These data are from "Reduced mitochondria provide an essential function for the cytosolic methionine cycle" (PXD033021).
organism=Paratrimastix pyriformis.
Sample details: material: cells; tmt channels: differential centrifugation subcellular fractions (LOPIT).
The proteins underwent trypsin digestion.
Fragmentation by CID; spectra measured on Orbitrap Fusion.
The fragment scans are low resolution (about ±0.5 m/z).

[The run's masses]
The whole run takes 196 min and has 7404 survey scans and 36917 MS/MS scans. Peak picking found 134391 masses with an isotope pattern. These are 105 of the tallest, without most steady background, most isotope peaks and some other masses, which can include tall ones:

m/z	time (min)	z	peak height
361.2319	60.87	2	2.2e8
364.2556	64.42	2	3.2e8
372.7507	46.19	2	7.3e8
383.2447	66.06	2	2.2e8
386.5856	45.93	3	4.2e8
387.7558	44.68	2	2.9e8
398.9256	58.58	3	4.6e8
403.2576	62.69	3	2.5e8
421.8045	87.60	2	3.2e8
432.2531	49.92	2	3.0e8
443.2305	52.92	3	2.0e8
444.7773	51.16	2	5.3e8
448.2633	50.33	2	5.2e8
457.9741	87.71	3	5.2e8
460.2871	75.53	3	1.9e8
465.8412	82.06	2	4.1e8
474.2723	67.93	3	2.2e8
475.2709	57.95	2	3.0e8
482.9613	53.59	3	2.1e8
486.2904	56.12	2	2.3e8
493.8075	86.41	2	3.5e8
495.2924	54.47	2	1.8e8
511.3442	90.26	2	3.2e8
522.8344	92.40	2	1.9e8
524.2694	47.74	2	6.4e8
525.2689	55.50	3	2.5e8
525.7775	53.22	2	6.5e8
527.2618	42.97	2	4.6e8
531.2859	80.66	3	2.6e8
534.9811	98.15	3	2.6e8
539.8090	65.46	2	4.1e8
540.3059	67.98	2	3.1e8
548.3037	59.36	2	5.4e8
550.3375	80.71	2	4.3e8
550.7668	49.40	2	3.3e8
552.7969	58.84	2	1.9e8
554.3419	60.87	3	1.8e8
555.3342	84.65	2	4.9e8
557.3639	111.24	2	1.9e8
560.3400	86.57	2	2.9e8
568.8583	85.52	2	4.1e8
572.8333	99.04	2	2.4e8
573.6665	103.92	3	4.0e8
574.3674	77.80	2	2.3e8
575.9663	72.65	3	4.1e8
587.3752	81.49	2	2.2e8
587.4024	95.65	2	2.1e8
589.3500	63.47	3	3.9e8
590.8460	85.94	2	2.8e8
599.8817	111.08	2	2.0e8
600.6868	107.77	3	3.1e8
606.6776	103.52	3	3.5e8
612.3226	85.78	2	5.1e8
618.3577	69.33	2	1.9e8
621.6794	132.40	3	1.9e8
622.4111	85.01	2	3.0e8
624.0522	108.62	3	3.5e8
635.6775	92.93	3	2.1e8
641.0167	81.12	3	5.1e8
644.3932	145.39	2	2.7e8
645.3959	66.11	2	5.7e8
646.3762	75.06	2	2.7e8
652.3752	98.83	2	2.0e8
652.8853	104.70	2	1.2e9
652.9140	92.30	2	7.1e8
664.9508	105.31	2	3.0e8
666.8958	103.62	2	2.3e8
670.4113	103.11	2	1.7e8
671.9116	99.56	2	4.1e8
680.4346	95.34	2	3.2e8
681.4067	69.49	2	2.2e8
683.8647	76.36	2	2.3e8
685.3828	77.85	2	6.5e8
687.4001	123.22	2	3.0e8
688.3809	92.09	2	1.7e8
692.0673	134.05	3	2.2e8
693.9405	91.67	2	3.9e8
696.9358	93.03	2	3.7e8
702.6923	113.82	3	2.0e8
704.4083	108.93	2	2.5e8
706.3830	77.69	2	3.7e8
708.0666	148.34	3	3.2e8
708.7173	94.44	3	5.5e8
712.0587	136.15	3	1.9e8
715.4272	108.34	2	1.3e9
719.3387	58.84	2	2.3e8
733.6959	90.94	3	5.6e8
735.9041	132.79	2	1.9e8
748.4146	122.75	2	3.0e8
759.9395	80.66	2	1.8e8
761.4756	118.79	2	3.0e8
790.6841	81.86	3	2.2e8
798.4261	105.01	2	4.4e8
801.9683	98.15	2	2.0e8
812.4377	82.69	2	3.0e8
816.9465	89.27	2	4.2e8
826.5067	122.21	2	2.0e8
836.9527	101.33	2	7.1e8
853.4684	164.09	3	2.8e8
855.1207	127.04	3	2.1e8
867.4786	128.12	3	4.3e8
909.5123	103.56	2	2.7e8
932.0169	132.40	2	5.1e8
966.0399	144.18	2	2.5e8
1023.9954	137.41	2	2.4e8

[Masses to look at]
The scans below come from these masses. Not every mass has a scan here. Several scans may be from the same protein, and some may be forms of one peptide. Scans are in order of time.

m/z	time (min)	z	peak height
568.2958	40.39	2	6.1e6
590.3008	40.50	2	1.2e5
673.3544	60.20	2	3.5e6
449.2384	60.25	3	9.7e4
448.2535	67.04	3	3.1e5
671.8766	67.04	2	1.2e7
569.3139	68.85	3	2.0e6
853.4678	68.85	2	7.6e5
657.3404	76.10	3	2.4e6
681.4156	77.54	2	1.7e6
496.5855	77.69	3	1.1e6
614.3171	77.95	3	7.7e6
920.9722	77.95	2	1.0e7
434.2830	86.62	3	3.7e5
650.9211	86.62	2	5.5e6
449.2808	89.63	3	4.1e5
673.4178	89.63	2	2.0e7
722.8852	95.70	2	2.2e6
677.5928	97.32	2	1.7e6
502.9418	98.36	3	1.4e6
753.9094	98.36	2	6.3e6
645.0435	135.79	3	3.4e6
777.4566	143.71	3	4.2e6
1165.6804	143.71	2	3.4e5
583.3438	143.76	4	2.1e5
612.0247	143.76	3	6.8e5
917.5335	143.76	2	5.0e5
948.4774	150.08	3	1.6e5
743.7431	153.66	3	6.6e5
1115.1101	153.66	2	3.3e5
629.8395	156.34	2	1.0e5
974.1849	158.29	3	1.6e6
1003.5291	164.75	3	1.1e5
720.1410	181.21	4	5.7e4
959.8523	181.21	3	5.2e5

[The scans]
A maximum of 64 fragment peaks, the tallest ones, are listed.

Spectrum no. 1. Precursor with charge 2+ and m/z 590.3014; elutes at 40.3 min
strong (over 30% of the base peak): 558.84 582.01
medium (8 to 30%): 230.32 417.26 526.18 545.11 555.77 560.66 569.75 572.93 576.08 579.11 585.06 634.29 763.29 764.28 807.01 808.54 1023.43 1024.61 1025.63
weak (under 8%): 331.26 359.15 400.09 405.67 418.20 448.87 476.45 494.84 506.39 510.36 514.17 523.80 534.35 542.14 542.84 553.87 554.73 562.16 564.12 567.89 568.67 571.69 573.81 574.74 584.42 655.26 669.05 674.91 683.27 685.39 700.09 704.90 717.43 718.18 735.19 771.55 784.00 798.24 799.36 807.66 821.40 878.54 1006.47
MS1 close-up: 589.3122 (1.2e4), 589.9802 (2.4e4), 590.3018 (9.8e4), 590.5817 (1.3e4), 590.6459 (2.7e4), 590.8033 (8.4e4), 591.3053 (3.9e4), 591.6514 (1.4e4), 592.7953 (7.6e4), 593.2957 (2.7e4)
Sequence: unassigned

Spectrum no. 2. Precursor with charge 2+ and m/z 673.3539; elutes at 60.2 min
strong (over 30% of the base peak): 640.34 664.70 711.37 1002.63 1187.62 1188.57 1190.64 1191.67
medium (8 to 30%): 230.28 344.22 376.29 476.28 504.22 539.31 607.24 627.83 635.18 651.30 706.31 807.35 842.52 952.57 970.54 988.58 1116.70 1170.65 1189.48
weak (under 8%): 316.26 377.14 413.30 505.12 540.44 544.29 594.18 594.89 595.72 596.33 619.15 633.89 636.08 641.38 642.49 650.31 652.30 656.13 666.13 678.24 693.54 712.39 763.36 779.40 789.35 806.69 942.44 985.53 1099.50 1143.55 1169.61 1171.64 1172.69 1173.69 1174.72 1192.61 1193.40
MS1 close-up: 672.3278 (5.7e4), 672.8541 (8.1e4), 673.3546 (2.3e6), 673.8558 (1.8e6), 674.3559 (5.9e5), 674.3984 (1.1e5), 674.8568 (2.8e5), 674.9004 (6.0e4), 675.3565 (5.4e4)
Sequence: [TMT6plex]-NC[Carbamidomethyl]MATYK[TMT6plex] (confidence 99%)
What each peak is: p-H2O++ 664.70; y4+ 711.37; y6+ 1002.63; y3+ 640.34; y2+ 539.31; b3+ 635.18; y5+ 842.52; y1+ 376.29; b4+ 706.31; b5+ 807.35; b2+ 504.22; b1+ 344.22; b6+ 970.54; a2+ 476.28; a3+ 607.24; y3+ iso1 641.38; a1+ 316.26; a6+ 942.44; a4+ 678.24; y4-H2O+ 693.54; b3+ iso1 636.08; b5-H2O+ 789.35; a5+ 779.40; y4+ iso1 712.39; y2+ iso1 540.44; b2+ iso1 505.12; y1+ iso1 377.14

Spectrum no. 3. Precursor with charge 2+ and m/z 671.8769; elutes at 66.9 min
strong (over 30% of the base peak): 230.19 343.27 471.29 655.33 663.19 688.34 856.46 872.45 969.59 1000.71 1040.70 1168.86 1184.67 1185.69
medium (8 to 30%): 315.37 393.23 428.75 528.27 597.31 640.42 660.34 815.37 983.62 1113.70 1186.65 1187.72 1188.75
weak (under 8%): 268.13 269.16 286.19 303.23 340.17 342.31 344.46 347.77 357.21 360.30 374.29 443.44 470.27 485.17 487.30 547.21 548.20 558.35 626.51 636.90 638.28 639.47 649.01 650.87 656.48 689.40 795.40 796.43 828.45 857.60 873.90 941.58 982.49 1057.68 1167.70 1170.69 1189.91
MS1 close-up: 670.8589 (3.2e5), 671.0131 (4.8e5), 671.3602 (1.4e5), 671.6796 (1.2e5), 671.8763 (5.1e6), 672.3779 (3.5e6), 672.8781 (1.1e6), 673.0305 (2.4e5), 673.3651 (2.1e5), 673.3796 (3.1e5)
Sequence: [TMT6plex]-IQGC[Carbamidomethyl]PALAQR (confidence 99%)
What each peak is: y9+ 1000.71; y8+ 872.45; b7+ 969.59; p-H2O++ 663.19; b6+ 856.46; b1+ 343.27; b4+ 688.34; y6+ 655.33; b8+ 1040.70; b2+ 471.29; b9+ 1168.86; a1+ 315.37; y9-NH3+ 983.62; a4+ 660.34; y7+ 815.37; b3+ 528.27; a7+ 941.58; y3-NH3+ 357.21; y9-H2O+ 982.49; a2+ 443.44; y3+ 374.29; y2-NH3+ 286.19; a6+ 828.45; y4+ 487.30; y6-NH3+ 638.28; y4-NH3+ 470.27; y6+ iso1 656.48; b6+ iso1 857.60; y5+ 558.35; y2+ 303.23; b4+ iso1 689.40

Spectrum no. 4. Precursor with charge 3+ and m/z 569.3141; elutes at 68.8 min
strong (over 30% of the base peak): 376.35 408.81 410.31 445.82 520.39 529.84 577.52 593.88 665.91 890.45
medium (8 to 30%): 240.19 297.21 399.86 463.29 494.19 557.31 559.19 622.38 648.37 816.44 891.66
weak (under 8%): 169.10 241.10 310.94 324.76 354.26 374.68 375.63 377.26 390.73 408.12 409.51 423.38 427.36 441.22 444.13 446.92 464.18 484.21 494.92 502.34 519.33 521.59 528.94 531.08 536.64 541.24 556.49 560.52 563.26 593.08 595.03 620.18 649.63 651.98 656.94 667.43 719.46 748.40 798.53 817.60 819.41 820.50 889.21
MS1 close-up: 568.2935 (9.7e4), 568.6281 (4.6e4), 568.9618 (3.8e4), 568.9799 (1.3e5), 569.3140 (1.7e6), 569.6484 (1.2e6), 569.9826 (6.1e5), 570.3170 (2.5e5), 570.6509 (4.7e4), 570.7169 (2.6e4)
Sequence: [TMT6plex]-DFQQAAPAAGGSK[TMT6plex] (confidence 99%)
What each peak is: b6+ 890.45; y7++ 408.81; b8++ 529.84; b12++ 665.91; y4+ 577.52; b6++ 445.82; b10++ 593.88; y1+ 376.35; y3+ 520.39; b5++ 410.31; b11++ 622.38; y7+ 816.44; y2+ 463.29; y7-H2O++ 399.86; y5+ 648.37; b7++ 494.19; b5+ 819.41; y7+ iso1 817.60; y1+ iso1 377.26; b3+ 620.18; y3-H2O+ 502.34; b12-H2O++ 656.94; y6+ 719.46; b4+ 748.40; b5+ iso1 820.50

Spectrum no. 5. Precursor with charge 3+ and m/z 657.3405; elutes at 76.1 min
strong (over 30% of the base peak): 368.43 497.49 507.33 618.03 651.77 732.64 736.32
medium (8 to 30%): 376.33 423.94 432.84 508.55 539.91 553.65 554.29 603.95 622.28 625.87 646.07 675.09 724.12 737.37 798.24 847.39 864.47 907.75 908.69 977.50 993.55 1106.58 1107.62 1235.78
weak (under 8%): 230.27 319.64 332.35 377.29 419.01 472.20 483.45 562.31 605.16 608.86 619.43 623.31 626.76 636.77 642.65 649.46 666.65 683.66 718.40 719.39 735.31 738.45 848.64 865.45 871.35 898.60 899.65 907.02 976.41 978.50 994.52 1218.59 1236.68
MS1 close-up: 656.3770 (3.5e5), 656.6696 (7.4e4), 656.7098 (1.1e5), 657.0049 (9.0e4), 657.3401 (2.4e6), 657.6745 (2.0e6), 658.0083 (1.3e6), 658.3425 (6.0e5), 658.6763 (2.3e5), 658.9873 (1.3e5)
Sequence: [TMT6plex]-RFSDEELQNDMK[TMT6plex] (confidence 99%)
What each peak is: b10++ 732.64; b8++ 618.03; b4++ 368.43; y2+ 507.33; b6++ 497.49; y4+ 736.32; b9++ 675.09; y3+ 622.28; y1+ 376.33; y4+ iso1 737.37; b7++ or y7++ 553.65; b5++ or y5++ 432.84; y5+ or b5+ 864.47; b11++ 798.24; y7+ or b7+ 1106.58; b6+ 993.55; b5-NH3+ or y5-NH3+ 847.39; y6+ 977.50; y3+ iso1 623.31; b4+ 735.31; y1+ iso1 377.29; b6+ iso1 994.52; y6+ iso1 978.50; y8-NH3+ 1218.59; b8-H2O++ 608.86

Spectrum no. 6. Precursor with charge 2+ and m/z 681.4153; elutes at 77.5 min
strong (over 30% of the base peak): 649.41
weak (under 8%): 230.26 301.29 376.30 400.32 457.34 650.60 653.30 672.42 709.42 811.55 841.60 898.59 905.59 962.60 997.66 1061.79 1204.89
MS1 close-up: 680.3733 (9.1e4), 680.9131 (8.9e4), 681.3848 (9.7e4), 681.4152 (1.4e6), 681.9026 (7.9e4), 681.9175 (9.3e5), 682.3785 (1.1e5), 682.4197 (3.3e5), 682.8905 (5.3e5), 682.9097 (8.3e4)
Sequence: [TMT6plex]-AVGPVSVM[Oxidation]K[TMT6plex] (confidence 90%)
What each peak is: y7+ 962.60; b2+ 400.32; b1+ 301.29; b3+ 457.34; p-H2O++ 672.42; y6+ 905.59; y1+ 376.30

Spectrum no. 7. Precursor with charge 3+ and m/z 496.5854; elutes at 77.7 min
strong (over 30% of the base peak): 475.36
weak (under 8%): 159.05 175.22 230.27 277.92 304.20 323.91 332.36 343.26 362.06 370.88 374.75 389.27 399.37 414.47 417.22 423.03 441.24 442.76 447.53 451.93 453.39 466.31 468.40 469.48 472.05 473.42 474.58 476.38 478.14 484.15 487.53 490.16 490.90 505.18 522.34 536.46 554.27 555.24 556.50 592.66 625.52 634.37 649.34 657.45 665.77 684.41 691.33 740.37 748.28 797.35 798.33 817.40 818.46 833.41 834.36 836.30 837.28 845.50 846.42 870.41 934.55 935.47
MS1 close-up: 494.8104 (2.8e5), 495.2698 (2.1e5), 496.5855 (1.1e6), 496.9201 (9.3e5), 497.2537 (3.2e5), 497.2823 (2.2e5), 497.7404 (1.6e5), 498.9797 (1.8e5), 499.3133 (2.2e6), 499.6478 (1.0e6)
Sequence: [TMT6plex]-M[Oxidation]QWGWHLER (confidence 99%)
What each peak is: y4+ 554.27; y3+ 417.22; b4+ 748.28; b8++ 657.45; Imm-W 159.05; y6+ 797.35; y1+ 175.22; b2+ 505.18; y4+ iso1 555.24; y2+ 304.20; b7++ 592.66; y5+ 740.37; y6+ iso1 798.33

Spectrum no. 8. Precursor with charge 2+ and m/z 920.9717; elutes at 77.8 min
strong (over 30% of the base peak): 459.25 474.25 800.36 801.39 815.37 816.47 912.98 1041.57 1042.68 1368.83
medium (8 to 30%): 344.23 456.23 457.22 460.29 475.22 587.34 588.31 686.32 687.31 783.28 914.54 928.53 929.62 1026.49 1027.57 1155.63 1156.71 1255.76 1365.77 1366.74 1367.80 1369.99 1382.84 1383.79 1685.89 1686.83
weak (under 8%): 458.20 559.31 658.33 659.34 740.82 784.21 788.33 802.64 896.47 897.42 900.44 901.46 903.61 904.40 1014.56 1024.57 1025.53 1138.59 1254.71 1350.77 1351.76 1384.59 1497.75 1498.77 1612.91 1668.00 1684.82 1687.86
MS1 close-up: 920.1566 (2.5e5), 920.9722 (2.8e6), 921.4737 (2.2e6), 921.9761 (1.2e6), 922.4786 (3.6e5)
Sequence: [TMT6plex]-NDQVEIIPNDQGNR (confidence 99%)
What each peak is: y7+ 800.36; b7+ 1041.57; y4+ 474.25; b2+ 459.25; y7+ iso1 801.39; b5+ 815.37; b10+ 1367.80; b6+ 928.53; y4+ iso1 475.22; b4+ or y6-NH3+ 686.32; b3+ 587.34; y12-NH3+ 1365.77; b2+ iso1 460.29; y12+ 1382.84; y10+ 1155.63; y9+ 1026.49; y4-NH3+ or y8++ 457.22; y4-H2O+ 456.23; y7-NH3+ 783.28; b3+ iso1 588.31; b1+ 344.23; y11+ 1254.71; a4+ 658.33; a6+ 900.44; y8-NH3+ 896.47; b7-NH3+ 1024.57; y13+ 1497.75; a3+ 559.31; b10-NH3+ 1350.77

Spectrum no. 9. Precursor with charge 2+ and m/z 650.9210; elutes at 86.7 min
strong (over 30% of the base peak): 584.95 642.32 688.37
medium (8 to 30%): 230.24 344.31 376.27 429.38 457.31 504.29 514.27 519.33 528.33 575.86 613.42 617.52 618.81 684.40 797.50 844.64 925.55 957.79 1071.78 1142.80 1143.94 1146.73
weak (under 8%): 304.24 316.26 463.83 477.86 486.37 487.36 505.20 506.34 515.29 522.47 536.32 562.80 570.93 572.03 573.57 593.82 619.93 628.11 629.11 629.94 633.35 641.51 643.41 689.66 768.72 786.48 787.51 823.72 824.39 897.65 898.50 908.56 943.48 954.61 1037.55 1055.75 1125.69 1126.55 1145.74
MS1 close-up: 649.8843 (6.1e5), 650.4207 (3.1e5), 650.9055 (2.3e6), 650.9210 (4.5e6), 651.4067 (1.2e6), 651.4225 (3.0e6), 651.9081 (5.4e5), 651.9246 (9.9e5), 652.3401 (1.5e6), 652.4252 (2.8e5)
Sequence: [TMT6plex]-NLGVAIQK[TMT6plex] (confidence 99%)
What each peak is: p-H2O++ 642.32; y4+ 688.37; y6+ 844.64; b4+ 613.42; b5+ 684.40; b1+ 344.31; y3+ 617.52; y2+ 504.29; b3+ 514.27; y7+ 957.79; b2+ 457.31; y1+ 376.27; b6+ 797.50; a2+ 429.38; b7+ 925.55; y5+ 787.51; b3+ iso1 515.29; a1+ 316.26; y2-NH3+ 487.36; b7-NH3+ 908.56; y2+ iso1 505.20

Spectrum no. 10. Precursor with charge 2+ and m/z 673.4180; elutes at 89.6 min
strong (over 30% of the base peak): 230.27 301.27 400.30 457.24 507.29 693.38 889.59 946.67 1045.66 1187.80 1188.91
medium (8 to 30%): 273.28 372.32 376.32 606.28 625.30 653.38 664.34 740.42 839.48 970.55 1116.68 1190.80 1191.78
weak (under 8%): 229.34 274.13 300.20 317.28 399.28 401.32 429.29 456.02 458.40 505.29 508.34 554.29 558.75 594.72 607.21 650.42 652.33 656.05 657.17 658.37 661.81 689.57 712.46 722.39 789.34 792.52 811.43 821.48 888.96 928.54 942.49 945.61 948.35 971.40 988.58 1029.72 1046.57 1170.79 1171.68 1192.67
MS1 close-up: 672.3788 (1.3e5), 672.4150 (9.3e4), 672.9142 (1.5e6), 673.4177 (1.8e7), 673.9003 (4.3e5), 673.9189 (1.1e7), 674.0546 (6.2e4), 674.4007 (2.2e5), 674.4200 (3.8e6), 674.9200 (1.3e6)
Compared with scan 6, this peptide measures about 15.99 Da lighter. Shared peaks include that scan's b1+, b2+, b3+ and y1+. Shifted by that mass: that scan's y6+ to 889.59, y7+ to 946.67.
Sequence: [TMT6plex]-AVGPVSVMK[TMT6plex] (confidence 99%)
What each peak is: y7+ 946.67; b1+ 301.27; b2+ 400.30; y6+ 889.59; y8+ 1045.66; b3+ 457.24; y2+ 507.29; y4+ 693.38; y1+ 376.32; b5+ 653.38; p-H2O++ 664.34; a1+ 273.28; b8+ 970.55; a2+ 372.32; b6+ 740.42; y3+ 606.28; b7+ 839.48; b7-H2O+ 821.48; y8+ iso1 1046.57; y5+ 792.52; y7-H2O+ 928.54; b2+ iso1 401.32; y2+ iso1 508.34; b6-H2O+ 722.39; b4+ 554.29; a7+ 811.43; b8+ iso1 971.40; b3+ iso1 458.40; a3+ 429.29; y3+ iso1 607.21

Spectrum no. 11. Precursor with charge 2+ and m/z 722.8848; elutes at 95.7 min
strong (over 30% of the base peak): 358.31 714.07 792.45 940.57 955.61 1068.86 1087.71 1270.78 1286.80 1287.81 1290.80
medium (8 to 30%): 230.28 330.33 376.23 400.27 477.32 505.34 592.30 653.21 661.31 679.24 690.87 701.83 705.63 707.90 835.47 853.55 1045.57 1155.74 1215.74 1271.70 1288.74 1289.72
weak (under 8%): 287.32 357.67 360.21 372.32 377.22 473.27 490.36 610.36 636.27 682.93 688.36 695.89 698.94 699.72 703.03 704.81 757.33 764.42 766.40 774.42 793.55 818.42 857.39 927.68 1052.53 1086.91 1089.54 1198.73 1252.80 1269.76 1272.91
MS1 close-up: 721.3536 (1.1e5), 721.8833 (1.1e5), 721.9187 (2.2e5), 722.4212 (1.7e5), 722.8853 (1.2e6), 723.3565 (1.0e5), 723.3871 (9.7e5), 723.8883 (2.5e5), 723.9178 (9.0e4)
Sequence: [TMT6plex]-QFSSLYLSDR (confidence 99%)
What each peak is: p-H2O++ 714.07; b9+ 1270.78; y9+ 1087.71; b6+ 955.61; b7+ 1068.86; b5+ 792.45; y8+ 940.57; b1+ 358.31; b2+ 505.34; a1+ 330.33; y7+ 853.55; b8+ 1155.74; b3+ 592.30; b9+ iso1 1271.70; y7-H2O+ 835.47; b4-H2O+ 661.31; a2+ 477.32; y4+ 490.36; y3-NH3+ 360.21; y6+ 766.40; y4-NH3+ 473.27; b9-H2O+ 1252.80; y3+ 377.22; a6+ 927.68; b5+ iso1 793.55

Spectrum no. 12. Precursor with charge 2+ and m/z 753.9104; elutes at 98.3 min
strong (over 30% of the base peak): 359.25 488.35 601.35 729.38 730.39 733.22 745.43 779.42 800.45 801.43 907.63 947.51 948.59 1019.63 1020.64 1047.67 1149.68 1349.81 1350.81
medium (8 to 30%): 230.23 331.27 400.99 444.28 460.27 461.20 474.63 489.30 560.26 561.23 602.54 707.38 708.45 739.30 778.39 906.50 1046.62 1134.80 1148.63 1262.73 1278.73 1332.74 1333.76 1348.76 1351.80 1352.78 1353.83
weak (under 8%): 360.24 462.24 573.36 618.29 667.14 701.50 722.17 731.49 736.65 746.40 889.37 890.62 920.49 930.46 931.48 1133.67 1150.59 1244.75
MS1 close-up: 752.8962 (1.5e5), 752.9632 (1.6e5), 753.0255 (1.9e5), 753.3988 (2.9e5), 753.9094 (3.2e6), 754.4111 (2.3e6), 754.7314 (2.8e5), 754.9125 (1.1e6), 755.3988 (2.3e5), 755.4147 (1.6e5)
Sequence: [TMT6plex]-EELQAFVSQAR (confidence 99%)
What each peak is: b2+ 488.35; b4+ 729.38; b5+ 800.45; b3+ 601.35; b1+ 359.25; b6+ 947.51; y9+ 1019.63; y7+ 778.39; b2+ iso1 489.30; y8+ 906.50; b7+ 1046.62; y4+ 461.20; y6+ 707.38; y10+ 1148.63; b3+ iso1 602.54; a1+ 331.27; a2+ 460.27; y5+ 560.26; b10+ 1332.74; y4-NH3+ 444.28; a3+ 573.36; a4+ 701.50; b1+ iso1 360.24; b8+ 1133.67; y8-NH3+ 889.37; y4+ iso1 462.24; b9-NH3+ 1244.75; b6-NH3+ 930.46

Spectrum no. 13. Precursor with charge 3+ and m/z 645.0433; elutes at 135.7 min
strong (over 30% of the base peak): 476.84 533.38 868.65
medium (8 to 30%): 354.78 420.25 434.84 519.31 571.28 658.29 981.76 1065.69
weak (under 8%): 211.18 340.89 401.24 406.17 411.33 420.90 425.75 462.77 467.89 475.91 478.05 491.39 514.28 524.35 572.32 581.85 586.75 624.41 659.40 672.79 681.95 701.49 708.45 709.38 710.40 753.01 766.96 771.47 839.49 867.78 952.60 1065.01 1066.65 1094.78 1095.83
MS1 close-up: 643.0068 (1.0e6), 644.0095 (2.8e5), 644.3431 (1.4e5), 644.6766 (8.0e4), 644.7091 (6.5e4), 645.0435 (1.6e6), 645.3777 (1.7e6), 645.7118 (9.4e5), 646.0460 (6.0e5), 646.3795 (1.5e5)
Sequence: [TMT6plex]-ILDHMLLPISGIPER (confidence 99%)
What each peak is: y8+ 868.65; b7++ 533.38; b6++ 476.84; b5++ 420.25; y8++ 434.84; b4++ 354.78; b7+ 1065.69; y9+ 981.76; y5+ or b3+ 571.28; y6+ 658.29; b12++ 766.96; b4+ 708.45; y3+ 401.24; y9++ 491.39; y10+ 1094.78; b6+ 952.60; y7+ 771.47; b8++ 581.85; b11++ 710.40; b7-H2O++ 524.35; b7+ iso1 1066.65; b11-H2O++ 701.49; y6+ iso1 659.40; b4+ iso1 709.38; y10+ iso1 1095.83

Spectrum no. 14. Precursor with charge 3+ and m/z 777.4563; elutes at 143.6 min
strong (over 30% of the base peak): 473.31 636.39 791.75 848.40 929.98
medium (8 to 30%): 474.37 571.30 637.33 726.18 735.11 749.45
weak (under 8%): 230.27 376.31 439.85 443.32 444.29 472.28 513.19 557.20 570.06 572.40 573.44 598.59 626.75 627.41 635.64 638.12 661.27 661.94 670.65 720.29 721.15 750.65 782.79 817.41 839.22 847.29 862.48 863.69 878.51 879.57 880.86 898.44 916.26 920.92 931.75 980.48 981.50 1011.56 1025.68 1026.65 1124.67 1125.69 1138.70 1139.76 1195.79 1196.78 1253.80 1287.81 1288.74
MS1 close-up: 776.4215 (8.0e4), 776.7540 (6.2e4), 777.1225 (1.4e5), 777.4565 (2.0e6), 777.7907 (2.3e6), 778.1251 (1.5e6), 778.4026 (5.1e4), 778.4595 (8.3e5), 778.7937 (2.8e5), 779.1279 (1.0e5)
Sequence: [TMT6plex]-GGVQPPIFLGGSEILYPK[TMT6plex] (confidence 99%)
What each peak is: b15++ 848.40; b16++ 929.98; y2+ 473.31; b14++ 791.75; y3+ 636.39; y2+ iso1 474.37; b4+ 571.30; y3+ iso1 637.33; y4+ 749.45; b13++ 735.11; y4+ iso1 750.65; b7+ 878.51; b9++ 570.06; b9+ 1138.70; b9+ iso1 1139.76; b4+ iso1 572.40; y1+ 376.31; y5+ 862.48; y10-NH3+ 1288.74; b10++ 598.59; b12++ 670.65; b8+ 1025.68; b3+ 443.32; y10-H2O+ 1287.81

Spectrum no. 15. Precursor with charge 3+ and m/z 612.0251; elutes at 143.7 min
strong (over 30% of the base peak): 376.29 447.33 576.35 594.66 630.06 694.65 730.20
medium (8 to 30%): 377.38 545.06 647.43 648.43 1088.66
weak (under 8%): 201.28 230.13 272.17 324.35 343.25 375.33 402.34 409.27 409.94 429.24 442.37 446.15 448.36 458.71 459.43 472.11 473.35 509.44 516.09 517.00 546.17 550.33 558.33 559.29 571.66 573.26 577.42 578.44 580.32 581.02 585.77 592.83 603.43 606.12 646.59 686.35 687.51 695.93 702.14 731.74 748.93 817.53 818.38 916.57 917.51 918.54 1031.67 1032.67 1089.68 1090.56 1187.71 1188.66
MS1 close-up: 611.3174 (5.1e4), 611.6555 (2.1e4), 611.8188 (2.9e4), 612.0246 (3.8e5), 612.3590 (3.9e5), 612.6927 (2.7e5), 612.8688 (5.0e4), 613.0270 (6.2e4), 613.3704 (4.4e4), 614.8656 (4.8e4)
Sequence: [TMT6plex]-LVMIMVDGVAEAK[TMT6plex] (confidence 99%)
What each peak is: b9++ 594.66; b12++ 730.20; y1+ 376.29; b11++ 694.65; b10++ 630.06; y3+ 576.35; y2+ 447.33; y4+ 647.43; b8++ 545.06; y1+ iso1 377.38; y4+ iso1 648.43; b8+ 1088.66; y3+ iso1 577.42; y2+ iso1 448.36; b8+ iso1 1089.68; b5+ 817.53; b6+ 916.57; b6++ 458.71; y4++ 324.35; b5+ iso1 818.38; b6+ iso1 917.51; b1+ 343.25; b9+ 1187.71; y3-H2O+ 558.33

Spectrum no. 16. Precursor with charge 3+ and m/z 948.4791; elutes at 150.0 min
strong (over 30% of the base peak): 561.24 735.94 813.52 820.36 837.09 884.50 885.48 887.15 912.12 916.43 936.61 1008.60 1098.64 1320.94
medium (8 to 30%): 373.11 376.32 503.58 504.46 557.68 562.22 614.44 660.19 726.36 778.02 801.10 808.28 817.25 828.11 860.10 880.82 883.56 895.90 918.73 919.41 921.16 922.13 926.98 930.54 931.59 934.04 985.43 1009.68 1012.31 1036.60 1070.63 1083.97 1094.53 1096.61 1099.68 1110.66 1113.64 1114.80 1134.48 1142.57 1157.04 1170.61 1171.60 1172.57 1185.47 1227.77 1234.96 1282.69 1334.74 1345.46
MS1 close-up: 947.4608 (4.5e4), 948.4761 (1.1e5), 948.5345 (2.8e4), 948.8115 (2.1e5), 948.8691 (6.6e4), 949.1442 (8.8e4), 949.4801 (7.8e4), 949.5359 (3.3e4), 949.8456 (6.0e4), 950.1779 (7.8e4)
Sequence: [TMT6plex]-QLNDIATLEQDMAYGMC[Carbamidomethyl]VGQK[TMT6plex] (confidence 99%)
What each peak is: b13++ 837.09; y7+ 1008.60; b8+ 1098.64; y5+ 820.36; b11++ 735.94; y3+ 561.24; b5+ 813.52; b6+ 884.50; y8+ 1171.60; b9+ 1227.77; b14++ 918.73; b13-H2O++ 828.11; y7+ iso1 1009.68; y8+ iso1 1172.57; y2+ 504.46; b8+ iso1 1099.68; y1+ 376.32; b19++ 1170.61; y3+ iso1 562.22; b7+ 985.43

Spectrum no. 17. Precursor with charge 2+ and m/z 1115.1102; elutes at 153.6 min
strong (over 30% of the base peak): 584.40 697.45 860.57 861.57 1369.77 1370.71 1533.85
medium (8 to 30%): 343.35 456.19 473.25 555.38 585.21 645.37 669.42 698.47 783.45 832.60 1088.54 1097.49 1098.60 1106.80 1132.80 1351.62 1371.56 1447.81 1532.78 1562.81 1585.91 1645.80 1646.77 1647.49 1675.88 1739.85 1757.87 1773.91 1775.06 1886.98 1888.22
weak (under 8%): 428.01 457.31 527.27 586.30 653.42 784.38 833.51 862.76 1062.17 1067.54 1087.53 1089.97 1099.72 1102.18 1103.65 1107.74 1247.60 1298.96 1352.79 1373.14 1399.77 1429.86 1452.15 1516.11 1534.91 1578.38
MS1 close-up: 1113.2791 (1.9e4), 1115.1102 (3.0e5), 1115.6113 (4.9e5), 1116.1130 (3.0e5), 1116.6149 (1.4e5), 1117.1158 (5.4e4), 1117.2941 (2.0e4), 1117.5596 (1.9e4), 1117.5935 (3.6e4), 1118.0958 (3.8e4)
Sequence: [TMT6plex]-LLQLYPGQFSSLYLSDR (confidence 99%)
What each peak is: y12+ iso1 1370.71; y12+ 1369.77; b5+ 860.57; b4+ 697.45; b3+ 584.40; b5+ iso1 861.57; y13+ 1532.78; b2+ 456.19; b1+ 343.35; b3+ iso1 585.21; b4+ iso1 698.47; a5+ 832.60; a4+ 669.42; y16+ 1886.98; y15+ 1773.91; b13+ 1739.85; y14+ 1645.80; y4-NH3+ 473.25; y12-H2O+ 1351.62; y5+ 653.42; b2+ iso1 457.31; y12-H2O+ iso1 1352.79; y9+ 1087.53

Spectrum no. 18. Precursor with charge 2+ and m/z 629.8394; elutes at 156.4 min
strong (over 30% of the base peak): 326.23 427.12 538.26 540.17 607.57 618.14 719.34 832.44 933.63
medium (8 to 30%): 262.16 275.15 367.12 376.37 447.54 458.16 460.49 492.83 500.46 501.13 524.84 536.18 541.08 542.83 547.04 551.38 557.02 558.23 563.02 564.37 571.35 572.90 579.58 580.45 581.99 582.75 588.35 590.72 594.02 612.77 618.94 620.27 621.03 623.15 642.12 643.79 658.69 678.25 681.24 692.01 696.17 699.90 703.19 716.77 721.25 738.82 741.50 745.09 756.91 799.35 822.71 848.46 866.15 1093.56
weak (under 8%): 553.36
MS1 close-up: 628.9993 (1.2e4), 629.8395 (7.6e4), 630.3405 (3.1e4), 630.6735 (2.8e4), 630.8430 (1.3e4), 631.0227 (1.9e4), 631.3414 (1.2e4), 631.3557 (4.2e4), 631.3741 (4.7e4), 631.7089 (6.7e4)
Sequence: [TMT6plex]-YGLGVLTC[Carbamidomethyl]F (confidence 99%)
What each peak is: b7+ 933.63; b6+ 832.44; b5+ 719.34; y2+ 326.23; y4+ 540.17; y3+ 427.12; b4+ 620.27; y4+ iso1 541.08; b8+ 1093.56; y6-H2O+ 678.25; y6+ 696.17

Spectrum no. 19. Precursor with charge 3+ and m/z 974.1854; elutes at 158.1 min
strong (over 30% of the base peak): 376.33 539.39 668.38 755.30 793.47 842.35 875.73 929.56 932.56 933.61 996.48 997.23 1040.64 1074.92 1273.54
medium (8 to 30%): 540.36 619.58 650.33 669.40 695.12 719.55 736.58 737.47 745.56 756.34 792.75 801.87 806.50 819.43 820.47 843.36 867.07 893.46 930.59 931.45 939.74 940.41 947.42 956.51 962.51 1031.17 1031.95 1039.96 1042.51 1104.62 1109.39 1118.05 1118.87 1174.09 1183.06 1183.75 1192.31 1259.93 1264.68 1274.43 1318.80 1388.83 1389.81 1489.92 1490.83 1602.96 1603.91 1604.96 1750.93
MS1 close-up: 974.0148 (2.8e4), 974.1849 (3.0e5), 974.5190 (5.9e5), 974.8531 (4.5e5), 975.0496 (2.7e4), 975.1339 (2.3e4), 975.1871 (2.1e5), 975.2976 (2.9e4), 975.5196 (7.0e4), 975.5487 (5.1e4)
Sequence: [TMT6plex]-QNFSLIGDGNLTLFEISSSEYK[TMT6plex] (confidence 99%)
What each peak is: y2+ 539.39; b6+ 932.56; y1+ 376.33; y4+ 755.30; y3+ 668.38; b21++ 1273.54; b14++ 875.73; y6+ 929.56; b6+ iso1 933.61; b16++ 996.48; y5+ 842.35; b18-H2O++ 1074.92; b17++ 1039.96; y4+ iso1 756.34; b5+ 819.43; b15++ 940.41; b13+ 1602.96; y2+ iso1 540.36; y7+ 1042.51; y6+ iso1 930.59; b12-H2O++ 736.58; b12++ 745.56; b11++ 695.12; b11+ 1388.83; b11+ iso1 1389.81; y5+ iso1 843.36; b17-H2O++ 1031.17; b12+ 1489.92; y3+ iso1 669.40; b13++ 801.87; b13+ iso1 1603.91; b8+ 1104.62; b19-H2O++ 1118.05; b5+ iso1 820.47; y9+ 1318.80; y3-H2O+ 650.33; b12+ iso1 1490.83

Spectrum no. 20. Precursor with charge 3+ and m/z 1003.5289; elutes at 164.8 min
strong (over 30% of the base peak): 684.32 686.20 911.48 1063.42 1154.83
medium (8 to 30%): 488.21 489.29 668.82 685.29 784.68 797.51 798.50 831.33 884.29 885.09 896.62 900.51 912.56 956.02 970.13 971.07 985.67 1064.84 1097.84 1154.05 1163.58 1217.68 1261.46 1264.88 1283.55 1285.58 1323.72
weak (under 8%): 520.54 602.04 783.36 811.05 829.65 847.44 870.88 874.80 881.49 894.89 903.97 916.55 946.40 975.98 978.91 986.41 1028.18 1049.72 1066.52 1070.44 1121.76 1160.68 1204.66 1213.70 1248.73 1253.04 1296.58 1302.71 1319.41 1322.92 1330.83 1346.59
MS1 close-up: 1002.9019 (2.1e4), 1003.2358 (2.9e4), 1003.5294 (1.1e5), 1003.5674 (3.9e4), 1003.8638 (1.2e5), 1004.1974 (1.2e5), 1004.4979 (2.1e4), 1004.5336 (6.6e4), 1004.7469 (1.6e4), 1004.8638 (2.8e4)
Sequence: [TMT6plex]-ATLGNPGAPDGAQWLLFDASLPVPTDR (confidence 90%)
What each peak is: y6+ 684.32; b19++ 1063.42; b8+ 911.48; b5+ 686.20; b16++ 896.62; b11-NH3+ or b21++ 1163.58; y11+ 1217.68; y6+ iso1 685.29; y4+ 488.21; b23++ 1261.46; b8+ iso1 912.56; b17++ 970.13; y7+ 797.51; y8+ 884.29; y10+ 1070.44; y19++ 1049.72; y12+ 1330.83

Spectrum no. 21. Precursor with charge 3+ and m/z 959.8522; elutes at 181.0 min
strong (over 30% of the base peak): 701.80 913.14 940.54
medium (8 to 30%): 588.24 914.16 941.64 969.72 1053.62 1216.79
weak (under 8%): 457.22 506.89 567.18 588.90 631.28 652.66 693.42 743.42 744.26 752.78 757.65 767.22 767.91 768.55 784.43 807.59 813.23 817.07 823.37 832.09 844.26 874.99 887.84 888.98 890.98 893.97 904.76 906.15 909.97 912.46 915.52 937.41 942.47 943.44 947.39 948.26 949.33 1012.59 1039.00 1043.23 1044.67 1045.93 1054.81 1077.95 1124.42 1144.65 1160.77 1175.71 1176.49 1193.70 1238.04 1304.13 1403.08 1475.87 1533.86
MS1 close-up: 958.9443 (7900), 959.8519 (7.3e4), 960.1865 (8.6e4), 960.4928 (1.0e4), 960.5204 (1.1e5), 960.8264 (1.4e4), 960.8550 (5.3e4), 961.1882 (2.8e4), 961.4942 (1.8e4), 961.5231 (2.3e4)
Sequence: [TMT6plex]-VAQQQEVYQVMQYIPVIEDIVR (confidence 99%)
What each peak is: b13++ 913.14; y8+ 940.54; b10++ 701.80; y8+ iso1 941.64; y9+ 1053.62; y10+ 1216.79; b14++ 969.72; b8++ 588.24; b7+ 1012.59; y9+ iso1 1054.81; y5+ 631.28; b5+ 784.43; y12+ 1475.87; b11+ 1533.86

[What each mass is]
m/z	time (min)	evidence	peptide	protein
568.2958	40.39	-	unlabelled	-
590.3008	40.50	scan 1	unlabelled	-
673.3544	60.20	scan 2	[TMT6plex]-NC[Carbamidomethyl]MATYK[TMT6plex]	Uncharacterized protein (A0ABQ8UW42)
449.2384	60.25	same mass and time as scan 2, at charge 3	[TMT6plex]-NC[Carbamidomethyl]MATYK[TMT6plex]	Uncharacterized protein (A0ABQ8UW42)
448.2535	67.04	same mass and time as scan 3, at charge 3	[TMT6plex]-IQGC[Carbamidomethyl]PALAQR	Uncharacterized protein (A0ABQ8UW42)
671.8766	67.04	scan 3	[TMT6plex]-IQGC[Carbamidomethyl]PALAQR	Uncharacterized protein (A0ABQ8UW42)
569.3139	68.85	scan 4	[TMT6plex]-DFQQAAPAAGGSK[TMT6plex]	Uncharacterized protein (A0ABQ8UW42)
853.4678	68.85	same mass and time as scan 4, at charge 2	[TMT6plex]-DFQQAAPAAGGSK[TMT6plex]	Uncharacterized protein (A0ABQ8UW42)
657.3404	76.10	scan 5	[TMT6plex]-RFSDEELQNDMK[TMT6plex]	Uncharacterized protein (A0ABQ8UW42)
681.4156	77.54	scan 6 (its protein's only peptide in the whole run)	[TMT6plex]-AVGPVSVM[Oxidation]K[TMT6plex]	Oligosaccharyl transferase complex (A0ABQ8UNB0) (rests on one peptide)
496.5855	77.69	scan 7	[TMT6plex]-M[Oxidation]QWGWHLER	Coiled-coil domain-containing protein 47 (A0ABQ8UEV3)
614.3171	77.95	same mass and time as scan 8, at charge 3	[TMT6plex]-NDQVEIIPNDQGNR	Uncharacterized protein (A0ABQ8UW42)
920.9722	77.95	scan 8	[TMT6plex]-NDQVEIIPNDQGNR	Uncharacterized protein (A0ABQ8UW42)
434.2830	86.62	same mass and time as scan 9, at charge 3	[TMT6plex]-NLGVAIQK[TMT6plex]	Uncharacterized protein (A0ABQ8UW42)
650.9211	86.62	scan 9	[TMT6plex]-NLGVAIQK[TMT6plex]	Uncharacterized protein (A0ABQ8UW42)
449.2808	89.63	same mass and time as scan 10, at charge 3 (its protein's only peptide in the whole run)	[TMT6plex]-AVGPVSVMK[TMT6plex]	Oligosaccharyl transferase complex (A0ABQ8UNB0) (rests on one peptide)
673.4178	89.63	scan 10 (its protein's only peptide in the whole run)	[TMT6plex]-AVGPVSVMK[TMT6plex]	Oligosaccharyl transferase complex (A0ABQ8UNB0) (rests on one peptide)
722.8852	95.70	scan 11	[TMT6plex]-QFSSLYLSDR	Coiled-coil domain-containing protein 47 (A0ABQ8UEV3)
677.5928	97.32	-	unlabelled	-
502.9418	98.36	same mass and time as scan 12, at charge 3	[TMT6plex]-EELQAFVSQAR	Uncharacterized protein (A0ABQ8UW42)
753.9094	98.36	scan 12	[TMT6plex]-EELQAFVSQAR	Uncharacterized protein (A0ABQ8UW42)
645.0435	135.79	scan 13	[TMT6plex]-ILDHMLLPISGIPER	Uncharacterized protein (A0ABQ8UW42)
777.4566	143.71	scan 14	[TMT6plex]-GGVQPPIFLGGSEILYPK[TMT6plex]	Uncharacterized protein (A0ABQ8UW42)
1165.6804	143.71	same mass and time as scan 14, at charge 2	[TMT6plex]-GGVQPPIFLGGSEILYPK[TMT6plex]	Uncharacterized protein (A0ABQ8UW42)
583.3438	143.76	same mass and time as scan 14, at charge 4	[TMT6plex]-GGVQPPIFLGGSEILYPK[TMT6plex]	Uncharacterized protein (A0ABQ8UW42)
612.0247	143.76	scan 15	[TMT6plex]-LVMIMVDGVAEAK[TMT6plex]	Coiled-coil domain-containing protein 47 (A0ABQ8UEV3)
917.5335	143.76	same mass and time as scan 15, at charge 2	[TMT6plex]-LVMIMVDGVAEAK[TMT6plex]	Coiled-coil domain-containing protein 47 (A0ABQ8UEV3)
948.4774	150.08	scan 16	[TMT6plex]-QLNDIATLEQDMAYGMC[Carbamidomethyl]VGQK[TMT6plex]	Uncharacterized protein (A0ABQ8UW42)
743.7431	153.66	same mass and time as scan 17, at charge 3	[TMT6plex]-LLQLYPGQFSSLYLSDR	Coiled-coil domain-containing protein 47 (A0ABQ8UEV3)
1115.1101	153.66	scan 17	[TMT6plex]-LLQLYPGQFSSLYLSDR	Coiled-coil domain-containing protein 47 (A0ABQ8UEV3)
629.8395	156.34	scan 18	[TMT6plex]-YGLGVLTC[Carbamidomethyl]F	Uncharacterized protein (A0ABQ8US92)
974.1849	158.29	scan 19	[TMT6plex]-QNFSLIGDGNLTLFEISSSEYK[TMT6plex]	Coiled-coil domain-containing protein 47 (A0ABQ8UEV3)
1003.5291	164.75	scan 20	[TMT6plex]-ATLGNPGAPDGAQWLLFDASLPVPTDR	Uncharacterized protein (A0ABQ8US92)
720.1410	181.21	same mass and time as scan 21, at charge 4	[TMT6plex]-VAQQQEVYQVMQYIPVIEDIVR	Uncharacterized protein (A0ABQ8UW42)
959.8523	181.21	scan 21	[TMT6plex]-VAQQQEVYQVMQYIPVIEDIVR	Uncharacterized protein (A0ABQ8UW42)

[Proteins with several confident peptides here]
- Scans 2, 3, 4, 5, 8, 9, 12, 13, 14, 16 and 21: 11 peptides of Uncharacterized protein (PAPYR_829, A0ABQ8UW42). These scans cover residues 66-80, 144-156, 187-196, 276-282, 400-407, 436-456, 495-505, 543-564, 659-676, 707-720 and 761-772 of its 898 residues.
- Scans 7, 11, 15, 17 and 19: 5 peptides of Coiled-coil domain-containing protein 47 (PAPYR_8039, A0ABQ8UEV3). These scans cover residues 34-42, 85-106, 217-233 and 351-363 of its 444 residues.
- Scans 18 and 20: 2 peptides of Uncharacterized protein (PAPYR_1154, A0ABQ8US92). These scans cover residues 393-401 and 599-625 of its 1037 residues.